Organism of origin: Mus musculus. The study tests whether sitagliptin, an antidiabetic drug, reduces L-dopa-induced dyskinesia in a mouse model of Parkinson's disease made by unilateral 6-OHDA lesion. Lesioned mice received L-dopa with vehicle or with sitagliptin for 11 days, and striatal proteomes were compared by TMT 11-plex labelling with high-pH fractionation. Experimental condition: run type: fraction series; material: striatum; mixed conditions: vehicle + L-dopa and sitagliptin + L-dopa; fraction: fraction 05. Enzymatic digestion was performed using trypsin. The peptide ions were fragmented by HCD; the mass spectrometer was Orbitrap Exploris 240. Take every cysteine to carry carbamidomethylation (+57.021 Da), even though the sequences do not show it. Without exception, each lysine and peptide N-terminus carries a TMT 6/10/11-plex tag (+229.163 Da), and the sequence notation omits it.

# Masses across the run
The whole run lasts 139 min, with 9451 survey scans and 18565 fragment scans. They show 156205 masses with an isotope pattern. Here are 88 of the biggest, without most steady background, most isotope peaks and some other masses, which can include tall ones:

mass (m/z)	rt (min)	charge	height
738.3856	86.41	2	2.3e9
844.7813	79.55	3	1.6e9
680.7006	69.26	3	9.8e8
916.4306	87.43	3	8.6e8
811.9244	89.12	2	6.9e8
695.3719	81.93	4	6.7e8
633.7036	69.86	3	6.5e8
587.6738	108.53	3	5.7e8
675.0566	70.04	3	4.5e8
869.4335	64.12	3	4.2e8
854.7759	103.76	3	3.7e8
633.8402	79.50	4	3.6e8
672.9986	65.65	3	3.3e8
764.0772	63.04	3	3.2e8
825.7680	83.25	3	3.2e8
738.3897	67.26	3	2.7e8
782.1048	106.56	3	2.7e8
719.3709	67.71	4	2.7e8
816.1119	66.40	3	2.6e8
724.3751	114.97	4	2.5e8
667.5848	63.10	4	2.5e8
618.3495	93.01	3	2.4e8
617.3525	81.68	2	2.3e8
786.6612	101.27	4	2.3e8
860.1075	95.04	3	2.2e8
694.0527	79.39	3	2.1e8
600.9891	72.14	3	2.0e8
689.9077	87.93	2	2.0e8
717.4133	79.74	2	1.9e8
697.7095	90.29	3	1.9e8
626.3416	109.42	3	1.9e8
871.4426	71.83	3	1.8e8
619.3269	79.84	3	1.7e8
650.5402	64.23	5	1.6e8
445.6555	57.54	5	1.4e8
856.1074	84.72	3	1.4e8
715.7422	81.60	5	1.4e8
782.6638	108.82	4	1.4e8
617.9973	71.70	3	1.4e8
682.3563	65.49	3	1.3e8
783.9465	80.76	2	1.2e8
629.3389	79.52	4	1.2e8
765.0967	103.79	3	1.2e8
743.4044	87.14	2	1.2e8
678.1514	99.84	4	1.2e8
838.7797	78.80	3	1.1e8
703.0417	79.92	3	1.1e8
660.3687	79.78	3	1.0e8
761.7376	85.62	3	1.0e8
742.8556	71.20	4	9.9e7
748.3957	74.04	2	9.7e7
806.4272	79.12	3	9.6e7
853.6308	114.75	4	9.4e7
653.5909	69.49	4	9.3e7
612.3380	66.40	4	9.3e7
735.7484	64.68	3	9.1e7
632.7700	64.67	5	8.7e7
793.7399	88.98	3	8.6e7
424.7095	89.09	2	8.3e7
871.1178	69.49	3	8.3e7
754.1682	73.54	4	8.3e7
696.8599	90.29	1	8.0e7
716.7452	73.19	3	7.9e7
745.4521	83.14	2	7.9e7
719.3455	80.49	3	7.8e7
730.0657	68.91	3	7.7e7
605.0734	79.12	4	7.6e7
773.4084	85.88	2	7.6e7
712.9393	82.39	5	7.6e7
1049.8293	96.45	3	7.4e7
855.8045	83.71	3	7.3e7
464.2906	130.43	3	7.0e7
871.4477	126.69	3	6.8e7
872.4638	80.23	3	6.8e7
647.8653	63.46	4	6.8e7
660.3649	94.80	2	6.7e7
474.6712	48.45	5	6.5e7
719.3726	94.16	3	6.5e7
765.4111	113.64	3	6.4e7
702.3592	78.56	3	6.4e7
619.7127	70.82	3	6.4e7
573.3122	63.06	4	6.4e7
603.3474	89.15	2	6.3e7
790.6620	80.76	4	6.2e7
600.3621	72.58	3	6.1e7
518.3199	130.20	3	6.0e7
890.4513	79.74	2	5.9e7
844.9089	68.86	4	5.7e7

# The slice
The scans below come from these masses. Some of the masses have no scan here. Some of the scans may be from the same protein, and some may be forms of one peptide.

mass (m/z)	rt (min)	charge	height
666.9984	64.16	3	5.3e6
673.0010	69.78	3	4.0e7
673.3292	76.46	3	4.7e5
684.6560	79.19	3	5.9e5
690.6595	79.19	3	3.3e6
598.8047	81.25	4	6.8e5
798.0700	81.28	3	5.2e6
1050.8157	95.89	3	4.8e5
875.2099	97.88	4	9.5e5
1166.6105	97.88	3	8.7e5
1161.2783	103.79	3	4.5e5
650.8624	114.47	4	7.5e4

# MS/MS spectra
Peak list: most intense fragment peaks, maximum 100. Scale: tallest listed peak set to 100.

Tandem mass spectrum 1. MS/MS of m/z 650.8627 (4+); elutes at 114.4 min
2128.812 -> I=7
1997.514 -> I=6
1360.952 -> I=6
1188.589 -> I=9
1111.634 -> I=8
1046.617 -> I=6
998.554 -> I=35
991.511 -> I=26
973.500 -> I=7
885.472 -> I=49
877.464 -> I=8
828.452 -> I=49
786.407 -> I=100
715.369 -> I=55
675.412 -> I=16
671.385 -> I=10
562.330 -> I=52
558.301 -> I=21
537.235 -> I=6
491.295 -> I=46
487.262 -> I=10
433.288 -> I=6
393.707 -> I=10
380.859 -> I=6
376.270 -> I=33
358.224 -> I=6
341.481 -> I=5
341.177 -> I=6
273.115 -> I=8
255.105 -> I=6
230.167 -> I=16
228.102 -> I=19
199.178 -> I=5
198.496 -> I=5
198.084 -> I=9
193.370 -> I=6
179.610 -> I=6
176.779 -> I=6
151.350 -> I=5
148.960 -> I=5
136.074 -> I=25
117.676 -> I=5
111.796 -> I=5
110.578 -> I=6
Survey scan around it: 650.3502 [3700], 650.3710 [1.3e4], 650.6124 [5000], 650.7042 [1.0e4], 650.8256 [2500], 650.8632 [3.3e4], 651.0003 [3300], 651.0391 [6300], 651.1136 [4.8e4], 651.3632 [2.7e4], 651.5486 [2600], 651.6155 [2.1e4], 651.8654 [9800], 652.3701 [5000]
First choice: QEAIDVLLLGNTLNSDLADK
How sure: 99%
Other possibilities: nothing close
Protein: Synaptojanin-1 (Synj1, Q8CHC4)
Assigned peaks: 230.167 (cleaved tag); 255.105 (GNT-H2O internal); 273.115 (GNT internal); 358.224 (b1); 376.270 (y1); 487.262 (b2); 491.295 (y2); 558.301 (b3); 562.330 (y3); 671.385 (b4); 675.412 (y4); 786.407 (b5); 877.464 (y6); 885.472 (b6); 973.500 (y7-H2O); 991.511 (y7); 998.554 (b7); 1111.634 (b8)

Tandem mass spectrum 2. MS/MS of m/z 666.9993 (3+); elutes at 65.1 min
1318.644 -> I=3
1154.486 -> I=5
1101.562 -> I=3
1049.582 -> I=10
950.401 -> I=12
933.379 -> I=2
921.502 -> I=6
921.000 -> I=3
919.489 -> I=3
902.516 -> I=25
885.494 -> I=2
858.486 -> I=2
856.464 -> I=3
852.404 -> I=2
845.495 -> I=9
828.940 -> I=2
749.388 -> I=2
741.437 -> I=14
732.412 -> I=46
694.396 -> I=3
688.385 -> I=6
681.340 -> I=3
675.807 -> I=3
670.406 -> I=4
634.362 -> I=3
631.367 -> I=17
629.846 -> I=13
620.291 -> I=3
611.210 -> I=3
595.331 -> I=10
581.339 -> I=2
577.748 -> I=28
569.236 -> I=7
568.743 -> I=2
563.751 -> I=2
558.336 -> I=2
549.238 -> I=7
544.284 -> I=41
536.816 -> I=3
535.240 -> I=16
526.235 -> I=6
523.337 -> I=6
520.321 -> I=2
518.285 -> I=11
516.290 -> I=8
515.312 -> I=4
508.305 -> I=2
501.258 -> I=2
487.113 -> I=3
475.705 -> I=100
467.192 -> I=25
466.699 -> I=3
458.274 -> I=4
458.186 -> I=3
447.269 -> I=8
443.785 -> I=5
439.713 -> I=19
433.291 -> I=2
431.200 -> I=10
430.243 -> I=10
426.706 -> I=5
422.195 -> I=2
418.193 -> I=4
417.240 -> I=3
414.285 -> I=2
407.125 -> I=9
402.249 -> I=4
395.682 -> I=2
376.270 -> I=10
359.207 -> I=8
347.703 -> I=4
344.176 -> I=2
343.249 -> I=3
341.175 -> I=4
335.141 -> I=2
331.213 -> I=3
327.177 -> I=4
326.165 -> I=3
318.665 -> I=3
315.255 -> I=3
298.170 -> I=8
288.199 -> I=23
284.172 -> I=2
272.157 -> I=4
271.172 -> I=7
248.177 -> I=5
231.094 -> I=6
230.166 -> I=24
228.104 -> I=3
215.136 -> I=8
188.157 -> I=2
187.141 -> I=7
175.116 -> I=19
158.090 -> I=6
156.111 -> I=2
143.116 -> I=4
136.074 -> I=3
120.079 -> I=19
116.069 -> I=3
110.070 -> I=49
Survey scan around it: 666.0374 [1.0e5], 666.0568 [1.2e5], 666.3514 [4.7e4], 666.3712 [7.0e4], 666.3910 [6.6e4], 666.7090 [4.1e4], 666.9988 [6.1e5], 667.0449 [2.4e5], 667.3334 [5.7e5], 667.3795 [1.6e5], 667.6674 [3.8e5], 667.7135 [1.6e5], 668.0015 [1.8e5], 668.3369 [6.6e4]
First choice: EANHD(-18.01)GDFGITLTELR
How sure: 80%
Other possibilities: EANHDGD(-18.01)FGITLTELR (confidence 5%)
Positional isomers that this scan does not fully resolve.
Protein: Plasma membrane calcium-transporting ATPase 1 (Atp2b1, G5E829)
Assigned peaks (top candidate): 110.070 (Imm-H); 120.079 (Imm-F); 158.090 (y1-NH3); 175.116 (y1); 187.141 (IT-CO internal); 215.136 (IT internal); 230.166 (cleaved tag); 231.094 (TE internal); 271.172 (y2-NH3); 272.157 (GIT internal); 288.199 (y2); 326.165 (LTE-H2O internal); 331.213 (a1); 341.175 (b4(2+)); 344.176 (LTE internal); 359.207 (b1); 402.249 (a2); 407.125 (HD(-18.01)GD internal); 417.240 (y3); 418.193 (b6(2+)); 430.243 (b2); 466.699 (b7-H2O(2+)); 467.192 (b7-NH3(2+)); 475.705 (b7(2+)); 501.258 (y4-NH3); 516.290 (a3); 518.285 (y4); 544.284 (b3); 549.238 (b8(2+)); 568.743 (b9-H2O(2+)); 569.236 (b9-NH3(2+)); 577.748 (b9(2+)); 631.367 (y5); 675.807 (b11-H2O(2+)); 681.340 (b4); 732.412 (y6); 845.495 (y7); 885.494 (y8-NH3); 902.516 (y8); 933.379 (b7-NH3); 950.401 (b7); 1049.582 (y9); 1154.486 (b9); 1318.644 (y12)

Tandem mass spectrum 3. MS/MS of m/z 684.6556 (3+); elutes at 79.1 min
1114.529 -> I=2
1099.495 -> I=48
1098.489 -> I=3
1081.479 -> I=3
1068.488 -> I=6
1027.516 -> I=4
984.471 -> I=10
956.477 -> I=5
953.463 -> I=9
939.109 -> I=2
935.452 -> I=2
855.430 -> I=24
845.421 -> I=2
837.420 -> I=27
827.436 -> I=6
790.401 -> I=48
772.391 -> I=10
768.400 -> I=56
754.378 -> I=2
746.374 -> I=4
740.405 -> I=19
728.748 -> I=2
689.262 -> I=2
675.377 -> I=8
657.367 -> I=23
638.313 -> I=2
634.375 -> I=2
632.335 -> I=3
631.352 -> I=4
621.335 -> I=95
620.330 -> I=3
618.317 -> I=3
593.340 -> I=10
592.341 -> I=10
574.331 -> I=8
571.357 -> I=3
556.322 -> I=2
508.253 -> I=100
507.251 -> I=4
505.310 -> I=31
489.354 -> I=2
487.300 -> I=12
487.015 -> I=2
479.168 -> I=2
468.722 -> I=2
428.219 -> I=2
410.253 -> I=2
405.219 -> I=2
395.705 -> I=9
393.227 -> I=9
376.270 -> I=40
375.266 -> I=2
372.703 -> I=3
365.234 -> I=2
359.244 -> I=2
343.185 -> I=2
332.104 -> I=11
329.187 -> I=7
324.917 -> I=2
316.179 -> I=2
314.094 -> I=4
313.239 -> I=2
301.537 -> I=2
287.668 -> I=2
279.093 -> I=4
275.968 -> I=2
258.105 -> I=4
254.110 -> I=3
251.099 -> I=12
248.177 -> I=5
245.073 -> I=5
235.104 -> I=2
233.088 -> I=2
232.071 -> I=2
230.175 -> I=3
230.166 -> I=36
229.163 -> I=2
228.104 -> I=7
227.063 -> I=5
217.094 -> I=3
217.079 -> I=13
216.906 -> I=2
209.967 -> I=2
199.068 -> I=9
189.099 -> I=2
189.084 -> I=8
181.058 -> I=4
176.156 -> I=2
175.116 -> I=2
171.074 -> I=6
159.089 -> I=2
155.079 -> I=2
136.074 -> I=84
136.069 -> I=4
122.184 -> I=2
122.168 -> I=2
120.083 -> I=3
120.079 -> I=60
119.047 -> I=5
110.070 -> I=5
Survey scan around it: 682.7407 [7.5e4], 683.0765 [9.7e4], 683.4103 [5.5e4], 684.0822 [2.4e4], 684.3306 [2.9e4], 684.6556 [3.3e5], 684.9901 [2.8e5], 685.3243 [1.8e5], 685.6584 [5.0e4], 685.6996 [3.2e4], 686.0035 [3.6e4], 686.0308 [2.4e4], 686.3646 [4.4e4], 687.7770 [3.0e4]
First choice: YDLFSEDYDTS(-18.01)EK
How sure: 60%
Other possibilities: YDLFSEDYDT(-18.01)SEK (confidence 25%)
Positional isomers that this scan does not fully resolve.
Protein: Synaptojanin-1 (Synj1, Q8CHC4)
Assigned peaks (top candidate): 120.079 (Imm-F); 136.074 (Imm-Y); 171.074 (TS(-18.01) internal); 181.058 (S(-18.01)E-H2O internal); 189.084 (SE-CO internal); 199.068 (S(-18.01)E internal); 217.079 (SE internal); 217.094 (FS-H2O internal); 227.063 (ED-H2O internal); 230.166 (cleaved tag); 235.104 (FS internal); 245.073 (ED internal); 251.099 (DY-CO internal); 279.093 (DY internal); 287.668 (y3(2+)); 314.094 (SED-H2O internal); 329.187 (y4-H2O(2+)); 332.104 (SED internal); 359.244 (y1-NH3); 365.234 (a1); 376.270 (y1); 393.227 (b1); 395.705 (y5(2+)); 468.722 (y6-NH3(2+)); 479.168 (FSED internal); 487.300 (y2-H2O); 505.310 (y2); 508.253 (b2); 556.322 (y3-H2O); 574.331 (y3); 593.340 (a3); 621.335 (b3); 657.367 (y4-H2O); 675.377 (y4); 740.405 (a4); 768.400 (b4); 772.391 (y5-H2O); 790.401 (y5); 827.436 (a5); 837.420 (b5-H2O); 855.430 (b5); 935.452 (y6-H2O); 953.463 (y6); 956.477 (a6); 984.471 (b6); 1068.488 (y7); 1081.479 (b7-H2O); 1099.495 (b7)

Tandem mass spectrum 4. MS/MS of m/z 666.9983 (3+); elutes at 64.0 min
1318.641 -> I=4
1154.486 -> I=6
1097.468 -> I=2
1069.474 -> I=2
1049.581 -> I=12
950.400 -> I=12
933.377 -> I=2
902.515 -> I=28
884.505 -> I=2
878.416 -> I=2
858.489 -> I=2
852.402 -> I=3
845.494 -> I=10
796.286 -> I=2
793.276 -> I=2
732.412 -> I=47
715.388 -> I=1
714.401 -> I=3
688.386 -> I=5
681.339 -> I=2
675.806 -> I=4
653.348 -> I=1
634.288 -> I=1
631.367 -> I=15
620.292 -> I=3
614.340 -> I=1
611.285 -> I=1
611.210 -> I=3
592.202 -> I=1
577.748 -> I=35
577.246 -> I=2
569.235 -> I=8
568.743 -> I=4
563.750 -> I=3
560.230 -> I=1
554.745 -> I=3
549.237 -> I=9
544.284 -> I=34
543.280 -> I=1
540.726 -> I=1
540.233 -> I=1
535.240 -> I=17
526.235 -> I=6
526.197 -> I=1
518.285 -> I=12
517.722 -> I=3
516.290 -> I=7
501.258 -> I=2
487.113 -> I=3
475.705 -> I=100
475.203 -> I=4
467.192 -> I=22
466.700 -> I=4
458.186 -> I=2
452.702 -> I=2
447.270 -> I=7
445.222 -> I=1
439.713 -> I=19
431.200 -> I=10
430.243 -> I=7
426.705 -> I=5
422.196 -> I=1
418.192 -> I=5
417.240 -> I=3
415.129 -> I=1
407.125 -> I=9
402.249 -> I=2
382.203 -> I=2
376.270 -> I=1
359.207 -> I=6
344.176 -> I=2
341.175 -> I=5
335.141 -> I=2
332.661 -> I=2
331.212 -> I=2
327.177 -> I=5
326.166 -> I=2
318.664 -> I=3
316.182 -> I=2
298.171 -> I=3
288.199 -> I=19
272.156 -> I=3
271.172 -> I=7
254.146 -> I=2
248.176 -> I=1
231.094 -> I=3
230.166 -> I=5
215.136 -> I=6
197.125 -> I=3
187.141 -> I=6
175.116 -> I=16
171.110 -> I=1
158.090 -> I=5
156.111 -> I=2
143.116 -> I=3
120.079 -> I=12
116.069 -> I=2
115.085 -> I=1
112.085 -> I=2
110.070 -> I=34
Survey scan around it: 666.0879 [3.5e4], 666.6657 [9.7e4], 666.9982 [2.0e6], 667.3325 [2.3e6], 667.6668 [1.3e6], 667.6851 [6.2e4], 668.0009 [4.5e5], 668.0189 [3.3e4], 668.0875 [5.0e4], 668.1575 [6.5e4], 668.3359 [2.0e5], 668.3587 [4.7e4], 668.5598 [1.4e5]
First choice: EANHD(-18.01)GDFGITLTELR
How sure: 80%
Other possibilities: EANHDGD(-18.01)FGITLTELR (confidence 5%)
Positional isomers that this scan does not fully resolve.
Protein: Plasma membrane calcium-transporting ATPase 1 (Atp2b1, G5E829)
Assigned peaks (top candidate): 110.070 (Imm-H); 112.085 (Imm-R-NH3); 120.079 (Imm-F); 143.116 (GI-CO internal); 158.090 (y1-NH3); 171.110 (GI internal); 175.116 (y1); 187.141 (IT-CO internal); 197.125 (IT-H2O internal); 215.136 (IT internal); 230.166 (cleaved tag); 231.094 (TE internal); 254.146 (GIT-H2O internal); 271.172 (y2-NH3); 272.156 (GIT internal); 288.199 (y2); 298.171 (TLT-H2O internal); 316.182 (TLT internal); 326.166 (LTE-H2O internal); 331.212 (a1); 332.661 (b4-NH3(2+)); 341.175 (b4(2+)); 344.176 (LTE internal); 359.207 (b1); 402.249 (a2); 407.125 (HD(-18.01)GD internal); 417.240 (y3); 418.192 (b6(2+)); 430.243 (b2); 445.222 (TLTE internal); 466.700 (b7-H2O(2+)); 467.192 (b7-NH3(2+)); 475.705 (b7(2+)); 501.258 (y4-NH3); 516.290 (a3); 518.285 (y4); 540.233 (b8-H2O(2+)); 540.726 (b8-NH3(2+)); 544.284 (b3); 549.237 (b8(2+)); 568.743 (b9-H2O(2+)); 569.235 (b9-NH3(2+)); 577.748 (b9(2+)); 614.340 (y5-NH3); 631.367 (y5); 634.288 (b10(2+)); 653.348 (a4); 675.806 (b11-H2O(2+)); 681.339 (b4); 714.401 (y6-H2O); 715.388 (y6-NH3); 732.412 (y6); 845.494 (y7); 884.505 (y8-H2O); 902.515 (y8); 933.377 (b7-NH3); 950.400 (b7); 1049.581 (y9); 1069.474 (a8); 1097.468 (b8); 1154.486 (b9); 1318.641 (y12)

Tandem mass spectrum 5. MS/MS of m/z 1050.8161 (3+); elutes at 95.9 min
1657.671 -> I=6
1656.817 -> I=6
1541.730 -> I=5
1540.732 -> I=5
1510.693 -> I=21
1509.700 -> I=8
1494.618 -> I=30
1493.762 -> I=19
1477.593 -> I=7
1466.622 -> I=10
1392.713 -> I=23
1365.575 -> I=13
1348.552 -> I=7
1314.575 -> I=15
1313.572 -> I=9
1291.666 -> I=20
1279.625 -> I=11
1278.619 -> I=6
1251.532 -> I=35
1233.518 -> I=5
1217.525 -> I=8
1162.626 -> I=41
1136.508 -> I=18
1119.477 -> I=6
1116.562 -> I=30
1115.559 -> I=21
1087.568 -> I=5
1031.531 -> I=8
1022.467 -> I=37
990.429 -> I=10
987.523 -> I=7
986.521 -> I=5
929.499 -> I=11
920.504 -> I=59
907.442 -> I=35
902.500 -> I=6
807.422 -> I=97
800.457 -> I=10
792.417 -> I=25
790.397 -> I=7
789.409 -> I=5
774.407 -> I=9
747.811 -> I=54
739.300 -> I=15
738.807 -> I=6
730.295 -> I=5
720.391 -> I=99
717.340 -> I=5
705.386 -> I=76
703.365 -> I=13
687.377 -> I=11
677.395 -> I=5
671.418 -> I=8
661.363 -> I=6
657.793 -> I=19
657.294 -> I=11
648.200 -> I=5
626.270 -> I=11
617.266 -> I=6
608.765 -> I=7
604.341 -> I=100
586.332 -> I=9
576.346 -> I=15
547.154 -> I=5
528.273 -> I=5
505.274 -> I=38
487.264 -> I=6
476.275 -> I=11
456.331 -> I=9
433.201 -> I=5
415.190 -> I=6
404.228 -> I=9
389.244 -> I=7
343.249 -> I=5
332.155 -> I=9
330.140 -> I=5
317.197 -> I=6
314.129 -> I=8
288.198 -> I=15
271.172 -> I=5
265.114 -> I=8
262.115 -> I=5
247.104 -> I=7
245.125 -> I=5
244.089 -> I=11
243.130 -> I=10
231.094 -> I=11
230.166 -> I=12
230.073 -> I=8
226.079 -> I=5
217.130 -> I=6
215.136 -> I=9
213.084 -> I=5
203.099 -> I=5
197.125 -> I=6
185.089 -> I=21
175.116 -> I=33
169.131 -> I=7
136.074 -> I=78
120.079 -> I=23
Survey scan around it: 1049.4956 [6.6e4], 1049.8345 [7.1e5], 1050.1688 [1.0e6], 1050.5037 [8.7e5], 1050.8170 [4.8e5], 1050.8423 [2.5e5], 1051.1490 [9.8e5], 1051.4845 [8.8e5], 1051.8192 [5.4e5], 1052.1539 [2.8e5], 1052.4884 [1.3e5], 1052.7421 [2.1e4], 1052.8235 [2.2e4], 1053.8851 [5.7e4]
First choice: SSTVTSDDNDNEYTTELELSPFSTIR
How sure: 99%
Other possibilities: nothing close
Protein: Prosaposin receptor GPR37 (Gpr37, Q9QY42)
Assigned peaks: 120.079 (Imm-F); 136.074 (Imm-Y); 175.116 (y1); 185.089 (SP internal); 197.125 (TI-H2O internal); 203.099 (TT internal); 213.084 (TE-H2O internal); 215.136 (TI internal); 217.130 (PF-CO internal); 226.079 (NE-H2O internal); 230.073 (DN internal); 230.166 (cleaved tag); 231.094 (TE internal); 243.130 (EL internal); 244.089 (NE internal); 245.125 (PF internal); 247.104 (YT-H2O internal); 265.114 (YT internal); 271.172 (y2-NH3); 288.198 (y2); 317.197 (b1); 332.155 (SPF internal); 389.244 (y3); 404.228 (b2); 433.201 (PFST internal); 476.275 (y4); 487.264 (b3-H2O); 505.274 (b3); 576.346 (a4); 586.332 (b4-H2O); 604.341 (b4); 677.395 (a5); 687.377 (b5-H2O); 703.365 (y6-NH3); 705.386 (b5); 720.391 (y6); 774.407 (b6-H2O); 789.409 (y7-H2O); 790.397 (y7-NH3); 792.417 (b6); 807.422 (y7); 902.500 (y8-H2O); 907.442 (b7); 920.504 (y8); 1022.467 (b8); 1031.531 (y9-H2O); 1119.477 (b9-NH3); 1136.508 (b9); 1162.626 (y10); 1233.518 (b10-H2O); 1251.532 (b10); 1291.666 (y11); 1314.575 (y23-H2O(2+)); 1348.552 (b11-NH3); 1365.575 (b11); 1392.713 (y12); 1466.622 (a12); 1477.593 (b12-NH3); 1493.762 (y13); 1494.618 (b12); 1656.817 (y14); 1657.671 (b13)
Probable co-eluting peptide: LLSQEEGEYFNVPVPPEGSEGNEELR [z=3] - 456.331 (b2); 671.418 (b4); 717.340 (y6); 800.457 (b5); 929.499 (b6); 986.521 (b7); 990.429 (y9); 1115.559 (b8); 1278.619 (b9); 1313.572 (y12); 1509.700 (y14)

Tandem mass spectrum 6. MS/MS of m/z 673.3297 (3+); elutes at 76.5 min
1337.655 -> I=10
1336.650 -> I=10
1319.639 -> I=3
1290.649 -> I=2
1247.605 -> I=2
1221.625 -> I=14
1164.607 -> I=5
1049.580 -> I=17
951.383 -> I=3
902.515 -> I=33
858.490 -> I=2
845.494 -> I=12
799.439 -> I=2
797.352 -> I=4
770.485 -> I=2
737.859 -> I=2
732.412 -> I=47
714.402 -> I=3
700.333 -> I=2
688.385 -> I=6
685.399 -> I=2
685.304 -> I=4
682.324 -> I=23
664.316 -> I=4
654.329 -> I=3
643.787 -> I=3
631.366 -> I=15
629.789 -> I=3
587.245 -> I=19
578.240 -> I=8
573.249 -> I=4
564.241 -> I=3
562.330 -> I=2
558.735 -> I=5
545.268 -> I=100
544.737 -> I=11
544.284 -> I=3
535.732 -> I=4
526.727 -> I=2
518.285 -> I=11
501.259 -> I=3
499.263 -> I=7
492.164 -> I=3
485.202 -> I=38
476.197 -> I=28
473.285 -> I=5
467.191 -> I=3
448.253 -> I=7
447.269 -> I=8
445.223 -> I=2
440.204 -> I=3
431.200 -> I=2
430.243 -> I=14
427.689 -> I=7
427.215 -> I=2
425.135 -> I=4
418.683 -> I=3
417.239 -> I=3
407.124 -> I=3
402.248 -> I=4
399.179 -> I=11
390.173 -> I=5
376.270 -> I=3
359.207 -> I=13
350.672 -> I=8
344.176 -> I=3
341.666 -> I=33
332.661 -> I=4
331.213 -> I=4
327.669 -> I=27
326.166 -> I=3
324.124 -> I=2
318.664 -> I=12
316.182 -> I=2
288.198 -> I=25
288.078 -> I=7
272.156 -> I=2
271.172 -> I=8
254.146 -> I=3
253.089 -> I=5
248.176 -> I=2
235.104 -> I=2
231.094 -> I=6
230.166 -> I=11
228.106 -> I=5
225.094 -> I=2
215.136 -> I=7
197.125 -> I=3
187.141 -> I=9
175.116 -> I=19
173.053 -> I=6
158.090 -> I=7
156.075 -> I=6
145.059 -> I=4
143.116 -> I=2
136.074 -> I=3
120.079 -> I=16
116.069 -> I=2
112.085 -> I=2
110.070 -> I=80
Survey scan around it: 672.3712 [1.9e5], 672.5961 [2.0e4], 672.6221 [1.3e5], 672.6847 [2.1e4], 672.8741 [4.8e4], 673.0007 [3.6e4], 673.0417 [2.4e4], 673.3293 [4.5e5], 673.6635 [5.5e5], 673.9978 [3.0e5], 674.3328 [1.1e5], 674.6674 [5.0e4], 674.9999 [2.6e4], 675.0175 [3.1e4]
First choice: EAN(+0.98)HDGDFGITLTELR
How sure: 99%
Other possibilities: nothing close
Protein: Plasma membrane calcium-transporting ATPase 1 (Atp2b1, G5E829)
Assigned peaks: 110.070 (Imm-H); 112.085 (Imm-R-NH3); 120.079 (Imm-F); 145.059 (DG-CO internal); 158.090 (y1-NH3); 173.053 (DG internal); 175.116 (y1); 187.141 (IT-CO internal); 197.125 (IT-H2O internal); 215.136 (IT internal); 225.094 (N(+0.98)H-CO internal); 230.166 (cleaved tag); 231.094 (TE internal); 253.089 (N(+0.98)H internal); 254.146 (GIT-H2O internal); 271.172 (y2-NH3); 272.156 (GIT internal); 288.078 (DGD internal); 288.198 (y2); 316.182 (TLT internal); 324.124 (AN(+0.98)H internal); 326.166 (LTE-H2O internal); 331.213 (a1); 332.661 (b4-H2O(2+)); 341.666 (b4(2+)); 344.176 (LTE internal); 359.207 (b1); 390.173 (b5-H2O(2+)); 399.179 (b5(2+)); 402.248 (a2); 417.239 (y3); 418.683 (b6-H2O(2+)); 425.135 (N(+0.98)HDG internal); 427.689 (b6(2+)); 430.243 (b2); 445.223 (TLTE internal); 476.197 (b7-H2O(2+)); 485.202 (b7(2+)); 501.259 (y4-NH3); 518.285 (y4); 545.268 (b3); 558.735 (b8(2+)); 578.240 (b9-H2O(2+)); 587.245 (b9(2+)); 631.366 (y5); 643.787 (b10(2+)); 654.329 (a4); 664.316 (b4-H2O); 682.324 (b4); 685.304 (b11-H2O(2+)); 714.402 (y6-H2O); 732.412 (y6); 797.352 (b5); 845.494 (y7); 902.515 (y8); 951.383 (b7-H2O); 1049.580 (y9); 1164.607 (y10); 1221.625 (y11); 1336.650 (y12); 1337.655 (y12 iso1)

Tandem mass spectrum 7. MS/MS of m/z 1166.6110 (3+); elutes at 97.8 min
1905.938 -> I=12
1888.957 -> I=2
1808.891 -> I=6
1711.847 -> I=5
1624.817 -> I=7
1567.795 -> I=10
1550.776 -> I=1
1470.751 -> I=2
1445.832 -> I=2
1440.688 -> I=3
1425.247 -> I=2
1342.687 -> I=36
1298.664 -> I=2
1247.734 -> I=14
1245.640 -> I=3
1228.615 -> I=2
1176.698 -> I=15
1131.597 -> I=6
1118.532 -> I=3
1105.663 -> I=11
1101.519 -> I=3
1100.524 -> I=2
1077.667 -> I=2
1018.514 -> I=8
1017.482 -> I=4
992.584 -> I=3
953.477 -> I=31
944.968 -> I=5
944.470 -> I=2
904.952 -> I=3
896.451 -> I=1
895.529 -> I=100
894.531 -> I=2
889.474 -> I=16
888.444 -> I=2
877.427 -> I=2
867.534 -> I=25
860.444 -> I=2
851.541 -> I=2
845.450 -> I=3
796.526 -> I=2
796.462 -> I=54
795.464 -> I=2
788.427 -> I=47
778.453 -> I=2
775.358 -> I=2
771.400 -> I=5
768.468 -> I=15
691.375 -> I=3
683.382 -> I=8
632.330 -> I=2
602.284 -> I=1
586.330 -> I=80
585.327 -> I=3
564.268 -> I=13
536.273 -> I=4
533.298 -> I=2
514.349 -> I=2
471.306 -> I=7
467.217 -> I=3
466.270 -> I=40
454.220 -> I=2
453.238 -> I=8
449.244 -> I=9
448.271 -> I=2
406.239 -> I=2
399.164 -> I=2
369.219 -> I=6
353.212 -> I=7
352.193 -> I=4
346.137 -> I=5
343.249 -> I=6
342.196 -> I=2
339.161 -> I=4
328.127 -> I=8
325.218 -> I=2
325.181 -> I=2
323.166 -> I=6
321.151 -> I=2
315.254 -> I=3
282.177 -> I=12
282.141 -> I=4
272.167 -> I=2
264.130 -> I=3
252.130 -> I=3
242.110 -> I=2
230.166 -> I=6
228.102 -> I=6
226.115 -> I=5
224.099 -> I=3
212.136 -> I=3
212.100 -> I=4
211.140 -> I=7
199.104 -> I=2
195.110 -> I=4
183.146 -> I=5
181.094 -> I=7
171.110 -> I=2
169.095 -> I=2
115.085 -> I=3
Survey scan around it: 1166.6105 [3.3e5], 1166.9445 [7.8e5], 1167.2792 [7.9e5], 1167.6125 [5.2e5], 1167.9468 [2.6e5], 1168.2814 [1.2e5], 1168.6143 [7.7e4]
First choice: LQDPLVPIAAPTM(+15.99)PPSGPQPNLETPPQPPPR
How sure: 99%
Other possibilities: nothing close
Protein: Synaptojanin-1 (Synj1, Q8CHC4)
Assigned peaks: 169.095 (AP internal); 171.110 (PT-CO internal); 181.094 (PT-H2O internal); 183.146 (PL-CO internal); 195.110 (PP internal); 199.104 (PT internal); 211.140 (PL internal); 212.100 (PN internal); 224.099 (PSG-H2O internal); 226.115 (PQ internal); 230.166 (cleaved tag); 242.110 (PSG internal); 264.130 (PPS-H2O internal); 272.167 (y2); 282.141 (PPS internal); 282.177 (PIA internal); 315.254 (a1); 323.166 (PQP internal); 325.181 (PNL internal); 328.127 (PTM(+15.99)-H2O internal); 339.161 (PPSG internal); 343.249 (b1); 346.137 (PTM(+15.99) internal); 352.193 (y3-NH3); 353.212 (PIAA internal); 369.219 (y3); 449.244 (y4-NH3); 453.238 (QPNL internal); 454.220 (QDPL internal); 466.270 (y4); 467.217 (PSGPQ internal); 471.306 (b2); 564.268 (PPSGPQ internal); 586.330 (b3); 683.382 (b4); 691.375 (y6); 768.468 (a5); 771.400 (y7-NH3); 778.453 (b5-H2O); 788.427 (y7); 796.462 (b5); 867.534 (a6); 889.474 (y8); 895.529 (b6); 904.952 (y17(2+)); 944.470 (y18-H2O(2+)); 944.968 (y18-NH3(2+)); 953.477 (y18(2+)); 992.584 (b7); 1018.514 (y9); 1077.667 (a8); 1105.663 (b8); 1131.597 (y10); 1176.698 (b9); 1228.615 (y11-NH3); 1245.640 (y11); 1247.734 (b10); 1342.687 (y12); 1445.832 (b12); 1470.751 (y13); 1550.776 (y14-NH3); 1567.795 (y14); 1624.817 (y15); 1711.847 (y16); 1808.891 (y17); 1905.938 (y18)

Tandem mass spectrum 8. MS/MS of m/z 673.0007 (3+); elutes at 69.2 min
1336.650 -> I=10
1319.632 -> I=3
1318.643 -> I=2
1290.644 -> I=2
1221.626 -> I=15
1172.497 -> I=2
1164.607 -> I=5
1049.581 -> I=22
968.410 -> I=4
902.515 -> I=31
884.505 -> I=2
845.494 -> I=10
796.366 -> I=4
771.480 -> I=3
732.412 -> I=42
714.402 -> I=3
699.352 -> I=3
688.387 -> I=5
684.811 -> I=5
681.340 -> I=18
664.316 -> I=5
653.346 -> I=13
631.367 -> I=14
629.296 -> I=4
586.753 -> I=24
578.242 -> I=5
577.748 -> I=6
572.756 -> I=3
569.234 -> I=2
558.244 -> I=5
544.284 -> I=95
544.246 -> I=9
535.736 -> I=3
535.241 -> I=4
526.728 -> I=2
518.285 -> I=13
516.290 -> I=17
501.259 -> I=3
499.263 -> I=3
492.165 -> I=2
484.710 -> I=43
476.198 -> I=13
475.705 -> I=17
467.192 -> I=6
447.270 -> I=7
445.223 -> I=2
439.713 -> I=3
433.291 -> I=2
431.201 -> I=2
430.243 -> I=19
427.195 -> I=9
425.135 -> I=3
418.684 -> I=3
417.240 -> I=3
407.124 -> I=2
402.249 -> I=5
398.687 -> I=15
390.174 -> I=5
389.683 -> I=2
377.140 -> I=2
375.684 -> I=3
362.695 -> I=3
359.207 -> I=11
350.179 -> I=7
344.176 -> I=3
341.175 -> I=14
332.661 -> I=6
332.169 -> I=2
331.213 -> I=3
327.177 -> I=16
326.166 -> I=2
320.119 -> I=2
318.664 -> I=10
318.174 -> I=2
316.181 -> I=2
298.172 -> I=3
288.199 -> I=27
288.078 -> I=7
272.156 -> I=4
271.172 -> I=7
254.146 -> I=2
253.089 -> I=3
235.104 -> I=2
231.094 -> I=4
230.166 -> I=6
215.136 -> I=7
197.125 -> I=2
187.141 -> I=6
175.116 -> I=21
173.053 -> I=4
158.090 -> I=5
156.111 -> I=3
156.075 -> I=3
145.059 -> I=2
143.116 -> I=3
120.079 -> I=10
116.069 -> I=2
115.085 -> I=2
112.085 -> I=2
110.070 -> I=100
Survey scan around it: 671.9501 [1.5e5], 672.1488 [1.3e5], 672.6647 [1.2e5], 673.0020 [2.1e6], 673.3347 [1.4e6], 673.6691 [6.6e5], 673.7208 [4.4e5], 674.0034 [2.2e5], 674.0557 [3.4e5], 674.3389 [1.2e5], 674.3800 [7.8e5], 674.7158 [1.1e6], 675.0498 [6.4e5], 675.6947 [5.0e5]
Relative to scan 6, this peptide measures about 0.99 Da lighter. Shared peaks include that scan's y5, y6, y7, y8, y9, y10, y11 and y12. Moved by the same mass, divided by the ion's charge: scan 6's b3 to 544.284, b4 to 681.340, b4(2+) to 341.175, b5 to 796.366, b5(2+) to 398.687.
First choice: EANHDGDFGITLTELR
How sure: 99%
Other possibilities: nothing close
Protein: Plasma membrane calcium-transporting ATPase 1 (Atp2b1, G5E829)
Assigned peaks: 110.070 (Imm-H); 112.085 (Imm-R-NH3); 120.079 (Imm-F); 145.059 (DG-CO internal); 158.090 (y1-NH3); 173.053 (DG internal); 175.116 (y1); 187.141 (IT-CO internal); 197.125 (IT-H2O internal); 215.136 (IT internal); 230.166 (cleaved tag); 231.094 (TE internal); 253.089 (HD internal); 254.146 (GIT-H2O internal); 271.172 (y2-NH3); 272.156 (GIT internal); 288.078 (DGD internal); 288.199 (y2); 298.172 (TLT-H2O internal); 316.181 (TLT internal); 318.174 (FGI internal); 320.119 (GDF internal); 326.166 (LTE-H2O internal); 331.213 (a1); 332.169 (b4-H2O(2+)); 332.661 (b4-NH3(2+)); 341.175 (b4(2+)); 344.176 (LTE internal); 359.207 (b1); 377.140 (GDFG internal); 389.683 (b5-H2O(2+)); 390.174 (b5-NH3(2+)); 398.687 (b5(2+)); 402.249 (a2); 417.240 (y3); 418.684 (b6-NH3(2+)); 425.135 (HDGD internal); 427.195 (b6(2+)); 430.243 (b2); 445.223 (TLTE internal); 475.705 (b7-H2O(2+)); 476.198 (b7-NH3(2+)); 484.710 (b7(2+)); 501.259 (y4-NH3); 516.290 (a3); 518.285 (y4); 544.284 (b3); 558.244 (b8(2+)); 577.748 (b9-H2O(2+)); 578.242 (b9-NH3(2+)); 586.753 (b9(2+)); 631.367 (y5); 653.346 (a4); 664.316 (b4-NH3); 681.340 (b4); 684.811 (b11-H2O(2+)); 714.402 (y6-H2O); 732.412 (y6); 796.366 (b5); 845.494 (y7); 884.505 (y8-H2O); 902.515 (y8); 968.410 (b7); 1049.581 (y9); 1164.607 (y10); 1172.497 (b9); 1221.626 (y11); 1318.643 (y12-H2O); 1319.632 (y12-NH3); 1336.650 (y12)

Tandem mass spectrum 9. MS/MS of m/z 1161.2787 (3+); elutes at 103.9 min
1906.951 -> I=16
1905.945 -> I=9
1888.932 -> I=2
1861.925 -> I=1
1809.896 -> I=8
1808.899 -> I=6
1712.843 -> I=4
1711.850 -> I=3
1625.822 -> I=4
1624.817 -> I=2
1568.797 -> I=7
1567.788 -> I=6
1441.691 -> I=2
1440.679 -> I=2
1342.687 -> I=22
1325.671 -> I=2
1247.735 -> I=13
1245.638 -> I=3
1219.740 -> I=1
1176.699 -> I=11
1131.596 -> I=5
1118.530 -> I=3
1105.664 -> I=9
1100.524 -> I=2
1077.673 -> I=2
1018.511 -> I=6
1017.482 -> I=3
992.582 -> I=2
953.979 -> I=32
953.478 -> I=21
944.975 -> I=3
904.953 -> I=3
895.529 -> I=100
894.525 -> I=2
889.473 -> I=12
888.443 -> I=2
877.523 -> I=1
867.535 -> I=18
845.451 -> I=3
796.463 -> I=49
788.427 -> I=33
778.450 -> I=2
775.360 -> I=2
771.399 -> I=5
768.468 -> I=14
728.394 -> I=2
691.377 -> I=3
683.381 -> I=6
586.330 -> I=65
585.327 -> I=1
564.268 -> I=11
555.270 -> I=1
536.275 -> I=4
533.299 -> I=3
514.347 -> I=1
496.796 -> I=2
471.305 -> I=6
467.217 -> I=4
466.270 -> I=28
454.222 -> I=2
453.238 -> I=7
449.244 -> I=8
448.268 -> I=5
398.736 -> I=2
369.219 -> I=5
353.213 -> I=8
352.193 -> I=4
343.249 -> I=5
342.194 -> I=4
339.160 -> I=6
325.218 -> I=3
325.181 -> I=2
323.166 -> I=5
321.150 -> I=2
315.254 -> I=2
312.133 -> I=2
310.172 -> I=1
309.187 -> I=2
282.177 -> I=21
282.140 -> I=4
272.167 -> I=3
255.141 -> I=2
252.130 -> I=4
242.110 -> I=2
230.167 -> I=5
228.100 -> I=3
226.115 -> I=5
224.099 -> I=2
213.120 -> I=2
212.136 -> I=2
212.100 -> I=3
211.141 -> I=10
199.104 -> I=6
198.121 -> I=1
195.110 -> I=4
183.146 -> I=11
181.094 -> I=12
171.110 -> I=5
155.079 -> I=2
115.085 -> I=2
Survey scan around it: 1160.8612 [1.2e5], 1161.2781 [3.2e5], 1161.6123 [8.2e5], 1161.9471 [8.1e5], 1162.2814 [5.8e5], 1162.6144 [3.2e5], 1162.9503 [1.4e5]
Relative to scan 7, the neutral mass is about 16.00 Da lighter. Recurring here: that scan's y12, y14, y15, y16, y17, y17(2+), y18 and y18(2+).
First choice: LQDPLVPIAAPTMPPSGPQPNLETPPQPPPR
How sure: 99%
Other possibilities: nothing close
Protein: Synaptojanin-1 (Synj1, Q8CHC4)
Assigned peaks: 155.079 (GP internal); 171.110 (PT-CO internal); 181.094 (PT-H2O internal); 183.146 (PL-CO internal); 195.110 (PP internal); 198.121 (PQ-CO internal); 199.104 (PT internal); 211.141 (PL internal); 212.100 (PN internal); 224.099 (PSG-H2O internal); 226.115 (PQ internal); 230.167 (cleaved tag); 242.110 (PSG internal); 255.141 (y2-NH3); 272.167 (y2); 282.140 (PPS internal); 282.177 (PIA internal); 315.254 (a1); 323.166 (PQP internal); 325.181 (PNL internal); 339.160 (PPSG internal); 343.249 (b1); 352.193 (y3-NH3); 353.213 (PIAA internal); 369.219 (y3); 449.244 (y4-NH3); 453.238 (QPNL internal); 454.222 (QDPL internal); 466.270 (y4); 467.217 (PSGPQ internal); 471.305 (b2); 555.270 (PNLET internal); 564.268 (PPSGPQ internal); 586.330 (b3); 683.381 (b4); 691.377 (y6); 768.468 (a5); 771.399 (y7-NH3); 778.450 (b5-H2O); 788.427 (y7); 796.463 (b5); 867.535 (a6); 877.523 (b6-H2O); 889.473 (y8); 895.529 (b6); 904.953 (y17(2+)); 953.478 (y18(2+)); 953.979 (y18(2+) iso1); 992.582 (b7); 1018.511 (y9); 1077.673 (a8); 1105.664 (b8); 1131.596 (y10); 1176.699 (b9); 1219.740 (a10); 1245.638 (y11); 1247.735 (b10); 1325.671 (y12-NH3); 1342.687 (y12); 1567.788 (y14); 1568.797 (y14 iso1); 1624.817 (y15); 1625.822 (y15 iso1); 1711.850 (y16); 1712.843 (y16 iso1); 1808.899 (y17); 1809.896 (y17 iso1); 1888.932 (y18-NH3); 1905.945 (y18); 1906.951 (y18 iso1)

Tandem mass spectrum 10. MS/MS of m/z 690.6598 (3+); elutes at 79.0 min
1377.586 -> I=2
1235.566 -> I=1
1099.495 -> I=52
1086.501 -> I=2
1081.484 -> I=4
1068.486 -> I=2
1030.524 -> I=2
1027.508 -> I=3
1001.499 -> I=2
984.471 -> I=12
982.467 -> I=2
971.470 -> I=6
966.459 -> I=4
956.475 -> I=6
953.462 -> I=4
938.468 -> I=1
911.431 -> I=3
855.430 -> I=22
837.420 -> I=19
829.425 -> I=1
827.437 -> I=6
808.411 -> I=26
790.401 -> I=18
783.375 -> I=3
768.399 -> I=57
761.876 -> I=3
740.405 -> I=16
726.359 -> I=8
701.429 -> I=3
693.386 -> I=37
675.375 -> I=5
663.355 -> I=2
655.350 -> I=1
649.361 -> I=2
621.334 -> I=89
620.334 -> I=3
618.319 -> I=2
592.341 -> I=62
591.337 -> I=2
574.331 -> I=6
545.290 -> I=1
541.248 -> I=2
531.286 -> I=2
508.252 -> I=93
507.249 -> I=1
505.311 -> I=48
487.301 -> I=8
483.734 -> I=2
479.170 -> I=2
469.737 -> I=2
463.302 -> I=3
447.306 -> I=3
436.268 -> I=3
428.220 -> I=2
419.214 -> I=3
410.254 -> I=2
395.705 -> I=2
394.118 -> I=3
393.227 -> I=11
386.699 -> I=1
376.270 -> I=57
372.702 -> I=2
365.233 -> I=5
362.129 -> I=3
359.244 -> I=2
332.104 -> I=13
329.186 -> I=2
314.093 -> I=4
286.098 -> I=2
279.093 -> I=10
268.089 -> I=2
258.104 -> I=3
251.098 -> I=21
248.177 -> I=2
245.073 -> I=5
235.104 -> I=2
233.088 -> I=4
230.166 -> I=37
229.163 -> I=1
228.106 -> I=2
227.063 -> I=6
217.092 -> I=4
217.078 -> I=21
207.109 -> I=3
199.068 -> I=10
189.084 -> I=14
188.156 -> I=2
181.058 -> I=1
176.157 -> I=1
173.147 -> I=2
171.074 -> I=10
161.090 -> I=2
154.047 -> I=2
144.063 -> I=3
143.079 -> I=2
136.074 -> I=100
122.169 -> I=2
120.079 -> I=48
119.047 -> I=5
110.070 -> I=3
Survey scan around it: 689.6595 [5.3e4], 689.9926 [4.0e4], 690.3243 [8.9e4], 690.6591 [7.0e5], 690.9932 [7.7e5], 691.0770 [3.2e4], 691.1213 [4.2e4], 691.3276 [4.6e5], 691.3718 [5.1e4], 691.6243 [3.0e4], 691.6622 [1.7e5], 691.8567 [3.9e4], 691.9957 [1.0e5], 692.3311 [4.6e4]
First choice: YDLFSEDYDTSEK
How sure: 99%
Other possibilities: nothing close
Protein: Synaptojanin-1 (Synj1, Q8CHC4)
Assigned peaks: 120.079 (Imm-F); 136.074 (Imm-Y); 161.090 (TS-CO internal); 171.074 (TS-H2O internal); 189.084 (TS internal); 199.068 (SE-H2O internal); 207.109 (FS-CO internal); 217.078 (SE internal); 217.092 (FS-H2O internal); 227.063 (ED-H2O internal); 230.166 (cleaved tag); 235.104 (FS internal); 245.073 (ED internal); 251.098 (DY-CO internal); 279.093 (DY internal); 314.093 (SED-H2O internal); 332.104 (SED internal); 359.244 (y1-NH3); 365.233 (a1); 376.270 (y1); 393.227 (b1); 394.118 (DYD internal); 395.705 (y5-H2O(2+)); 479.170 (FSED internal); 487.301 (y2-H2O); 505.311 (y2); 508.252 (b2); 574.331 (y3-H2O); 592.341 (y3); 621.334 (b3); 675.375 (y4-H2O); 693.386 (y4); 740.405 (a4); 768.399 (b4); 790.401 (y5-H2O); 808.411 (y5); 827.437 (a5); 837.420 (b5-H2O); 855.430 (b5); 953.462 (y6-H2O); 956.475 (a6); 966.459 (b6-H2O); 971.470 (y6); 984.471 (b6); 1068.486 (y7-H2O); 1081.484 (b7-H2O); 1086.501 (y7); 1099.495 (b7); 1377.586 (b9)

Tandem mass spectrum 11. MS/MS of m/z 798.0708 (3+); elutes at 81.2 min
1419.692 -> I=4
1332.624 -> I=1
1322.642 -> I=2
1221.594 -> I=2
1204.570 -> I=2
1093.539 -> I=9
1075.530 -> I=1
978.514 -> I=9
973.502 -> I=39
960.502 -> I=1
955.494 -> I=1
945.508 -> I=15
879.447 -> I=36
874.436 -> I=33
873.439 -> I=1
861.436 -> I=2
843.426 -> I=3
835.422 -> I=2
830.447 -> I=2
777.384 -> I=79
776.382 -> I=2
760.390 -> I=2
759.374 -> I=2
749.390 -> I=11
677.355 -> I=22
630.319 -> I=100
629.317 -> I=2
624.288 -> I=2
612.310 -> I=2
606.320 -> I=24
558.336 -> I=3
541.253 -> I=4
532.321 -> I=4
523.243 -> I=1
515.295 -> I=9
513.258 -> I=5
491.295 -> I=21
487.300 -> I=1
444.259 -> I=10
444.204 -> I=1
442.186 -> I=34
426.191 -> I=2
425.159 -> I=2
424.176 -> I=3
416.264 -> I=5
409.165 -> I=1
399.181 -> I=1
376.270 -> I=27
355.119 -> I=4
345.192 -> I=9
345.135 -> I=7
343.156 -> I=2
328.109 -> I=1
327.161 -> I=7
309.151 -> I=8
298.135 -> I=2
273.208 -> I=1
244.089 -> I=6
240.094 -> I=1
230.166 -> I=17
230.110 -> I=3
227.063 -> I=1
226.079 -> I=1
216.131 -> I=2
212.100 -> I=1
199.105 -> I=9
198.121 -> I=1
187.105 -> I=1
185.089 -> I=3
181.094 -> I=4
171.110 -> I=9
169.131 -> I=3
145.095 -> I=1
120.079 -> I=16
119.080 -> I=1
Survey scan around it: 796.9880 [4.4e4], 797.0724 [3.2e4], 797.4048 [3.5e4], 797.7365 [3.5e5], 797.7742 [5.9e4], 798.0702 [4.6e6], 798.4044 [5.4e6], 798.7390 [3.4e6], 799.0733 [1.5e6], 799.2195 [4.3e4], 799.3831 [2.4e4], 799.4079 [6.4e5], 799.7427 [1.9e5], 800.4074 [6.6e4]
First choice: DVADFPVPTQDVTTADDK
How sure: 99%
Other possibilities: nothing close
Protein: RalBP1-associated Eps domain-containing protein 2 (Reps2, Q80XA6)
Assigned peaks: 120.079 (Imm-F); 171.110 (VA internal); 181.094 (PT-H2O internal); 199.105 (PT internal); 212.100 (TQ-H2O internal); 230.110 (TQ internal); 230.166 (cleaved tag); 244.089 (QD internal); 309.151 (PTQ-H2O internal); 327.161 (PTQ internal); 343.156 (QDV internal); 345.135 (TQD internal); 345.192 (b1); 376.270 (y1); 416.264 (a2); 442.186 (PTQD internal); 444.204 (TQDV internal); 444.259 (b2); 487.300 (a3); 491.295 (y2); 515.295 (b3); 541.253 (PTQDV internal); 606.320 (y3); 612.310 (b4-H2O); 630.319 (b4); 677.355 (y4); 749.390 (a5); 759.374 (b5-H2O); 760.390 (y5-H2O); 777.384 (b5); 861.436 (y6-H2O); 874.436 (b6); 879.447 (y6); 945.508 (a7); 955.494 (b7-H2O); 960.502 (y7-H2O); 973.502 (b7); 978.514 (y7); 1075.530 (y8-H2O); 1093.539 (y8); 1204.570 (y9-NH3); 1221.594 (y9); 1322.642 (y10); 1419.692 (y11)

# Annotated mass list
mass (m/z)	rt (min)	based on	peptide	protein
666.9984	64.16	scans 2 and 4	EANHD(-18.01)GDFGITLTELR (site uncertain)	Atp2b1
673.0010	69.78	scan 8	EANHDGDFGITLTELR	Atp2b1
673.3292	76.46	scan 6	EAN(+0.98)HDGDFGITLTELR	Atp2b1
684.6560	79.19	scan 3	YDLFSEDYDTS(-18.01)EK (site uncertain)	Synj1
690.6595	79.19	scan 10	YDLFSEDYDTSEK	Synj1
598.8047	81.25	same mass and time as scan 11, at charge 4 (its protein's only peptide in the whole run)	DVADFPVPTQDVTTADDK	Reps2 (rests on one peptide)
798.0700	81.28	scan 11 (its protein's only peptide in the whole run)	DVADFPVPTQDVTTADDK	Reps2 (rests on one peptide)
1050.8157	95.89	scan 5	SSTVTSDDNDNEYTTELELSPFSTIR	Gpr37
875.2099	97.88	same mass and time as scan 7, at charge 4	LQDPLVPIAAPTM(+15.99)PPSGPQPNLETPPQPPPR	Synj1
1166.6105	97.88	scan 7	LQDPLVPIAAPTM(+15.99)PPSGPQPNLETPPQPPPR	Synj1
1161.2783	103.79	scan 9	LQDPLVPIAAPTMPPSGPQPNLETPPQPPPR	Synj1
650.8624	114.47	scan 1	QEAIDVLLLGNTLNSDLADK	Synj1

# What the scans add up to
- Scans 1, 3, 7, 9 and 10: 3 peptides of Synaptojanin-1 (Synj1, Q8CHC4). These scans cover residues 473-492, 786-798 and 1257-1287 of its 1574 residues.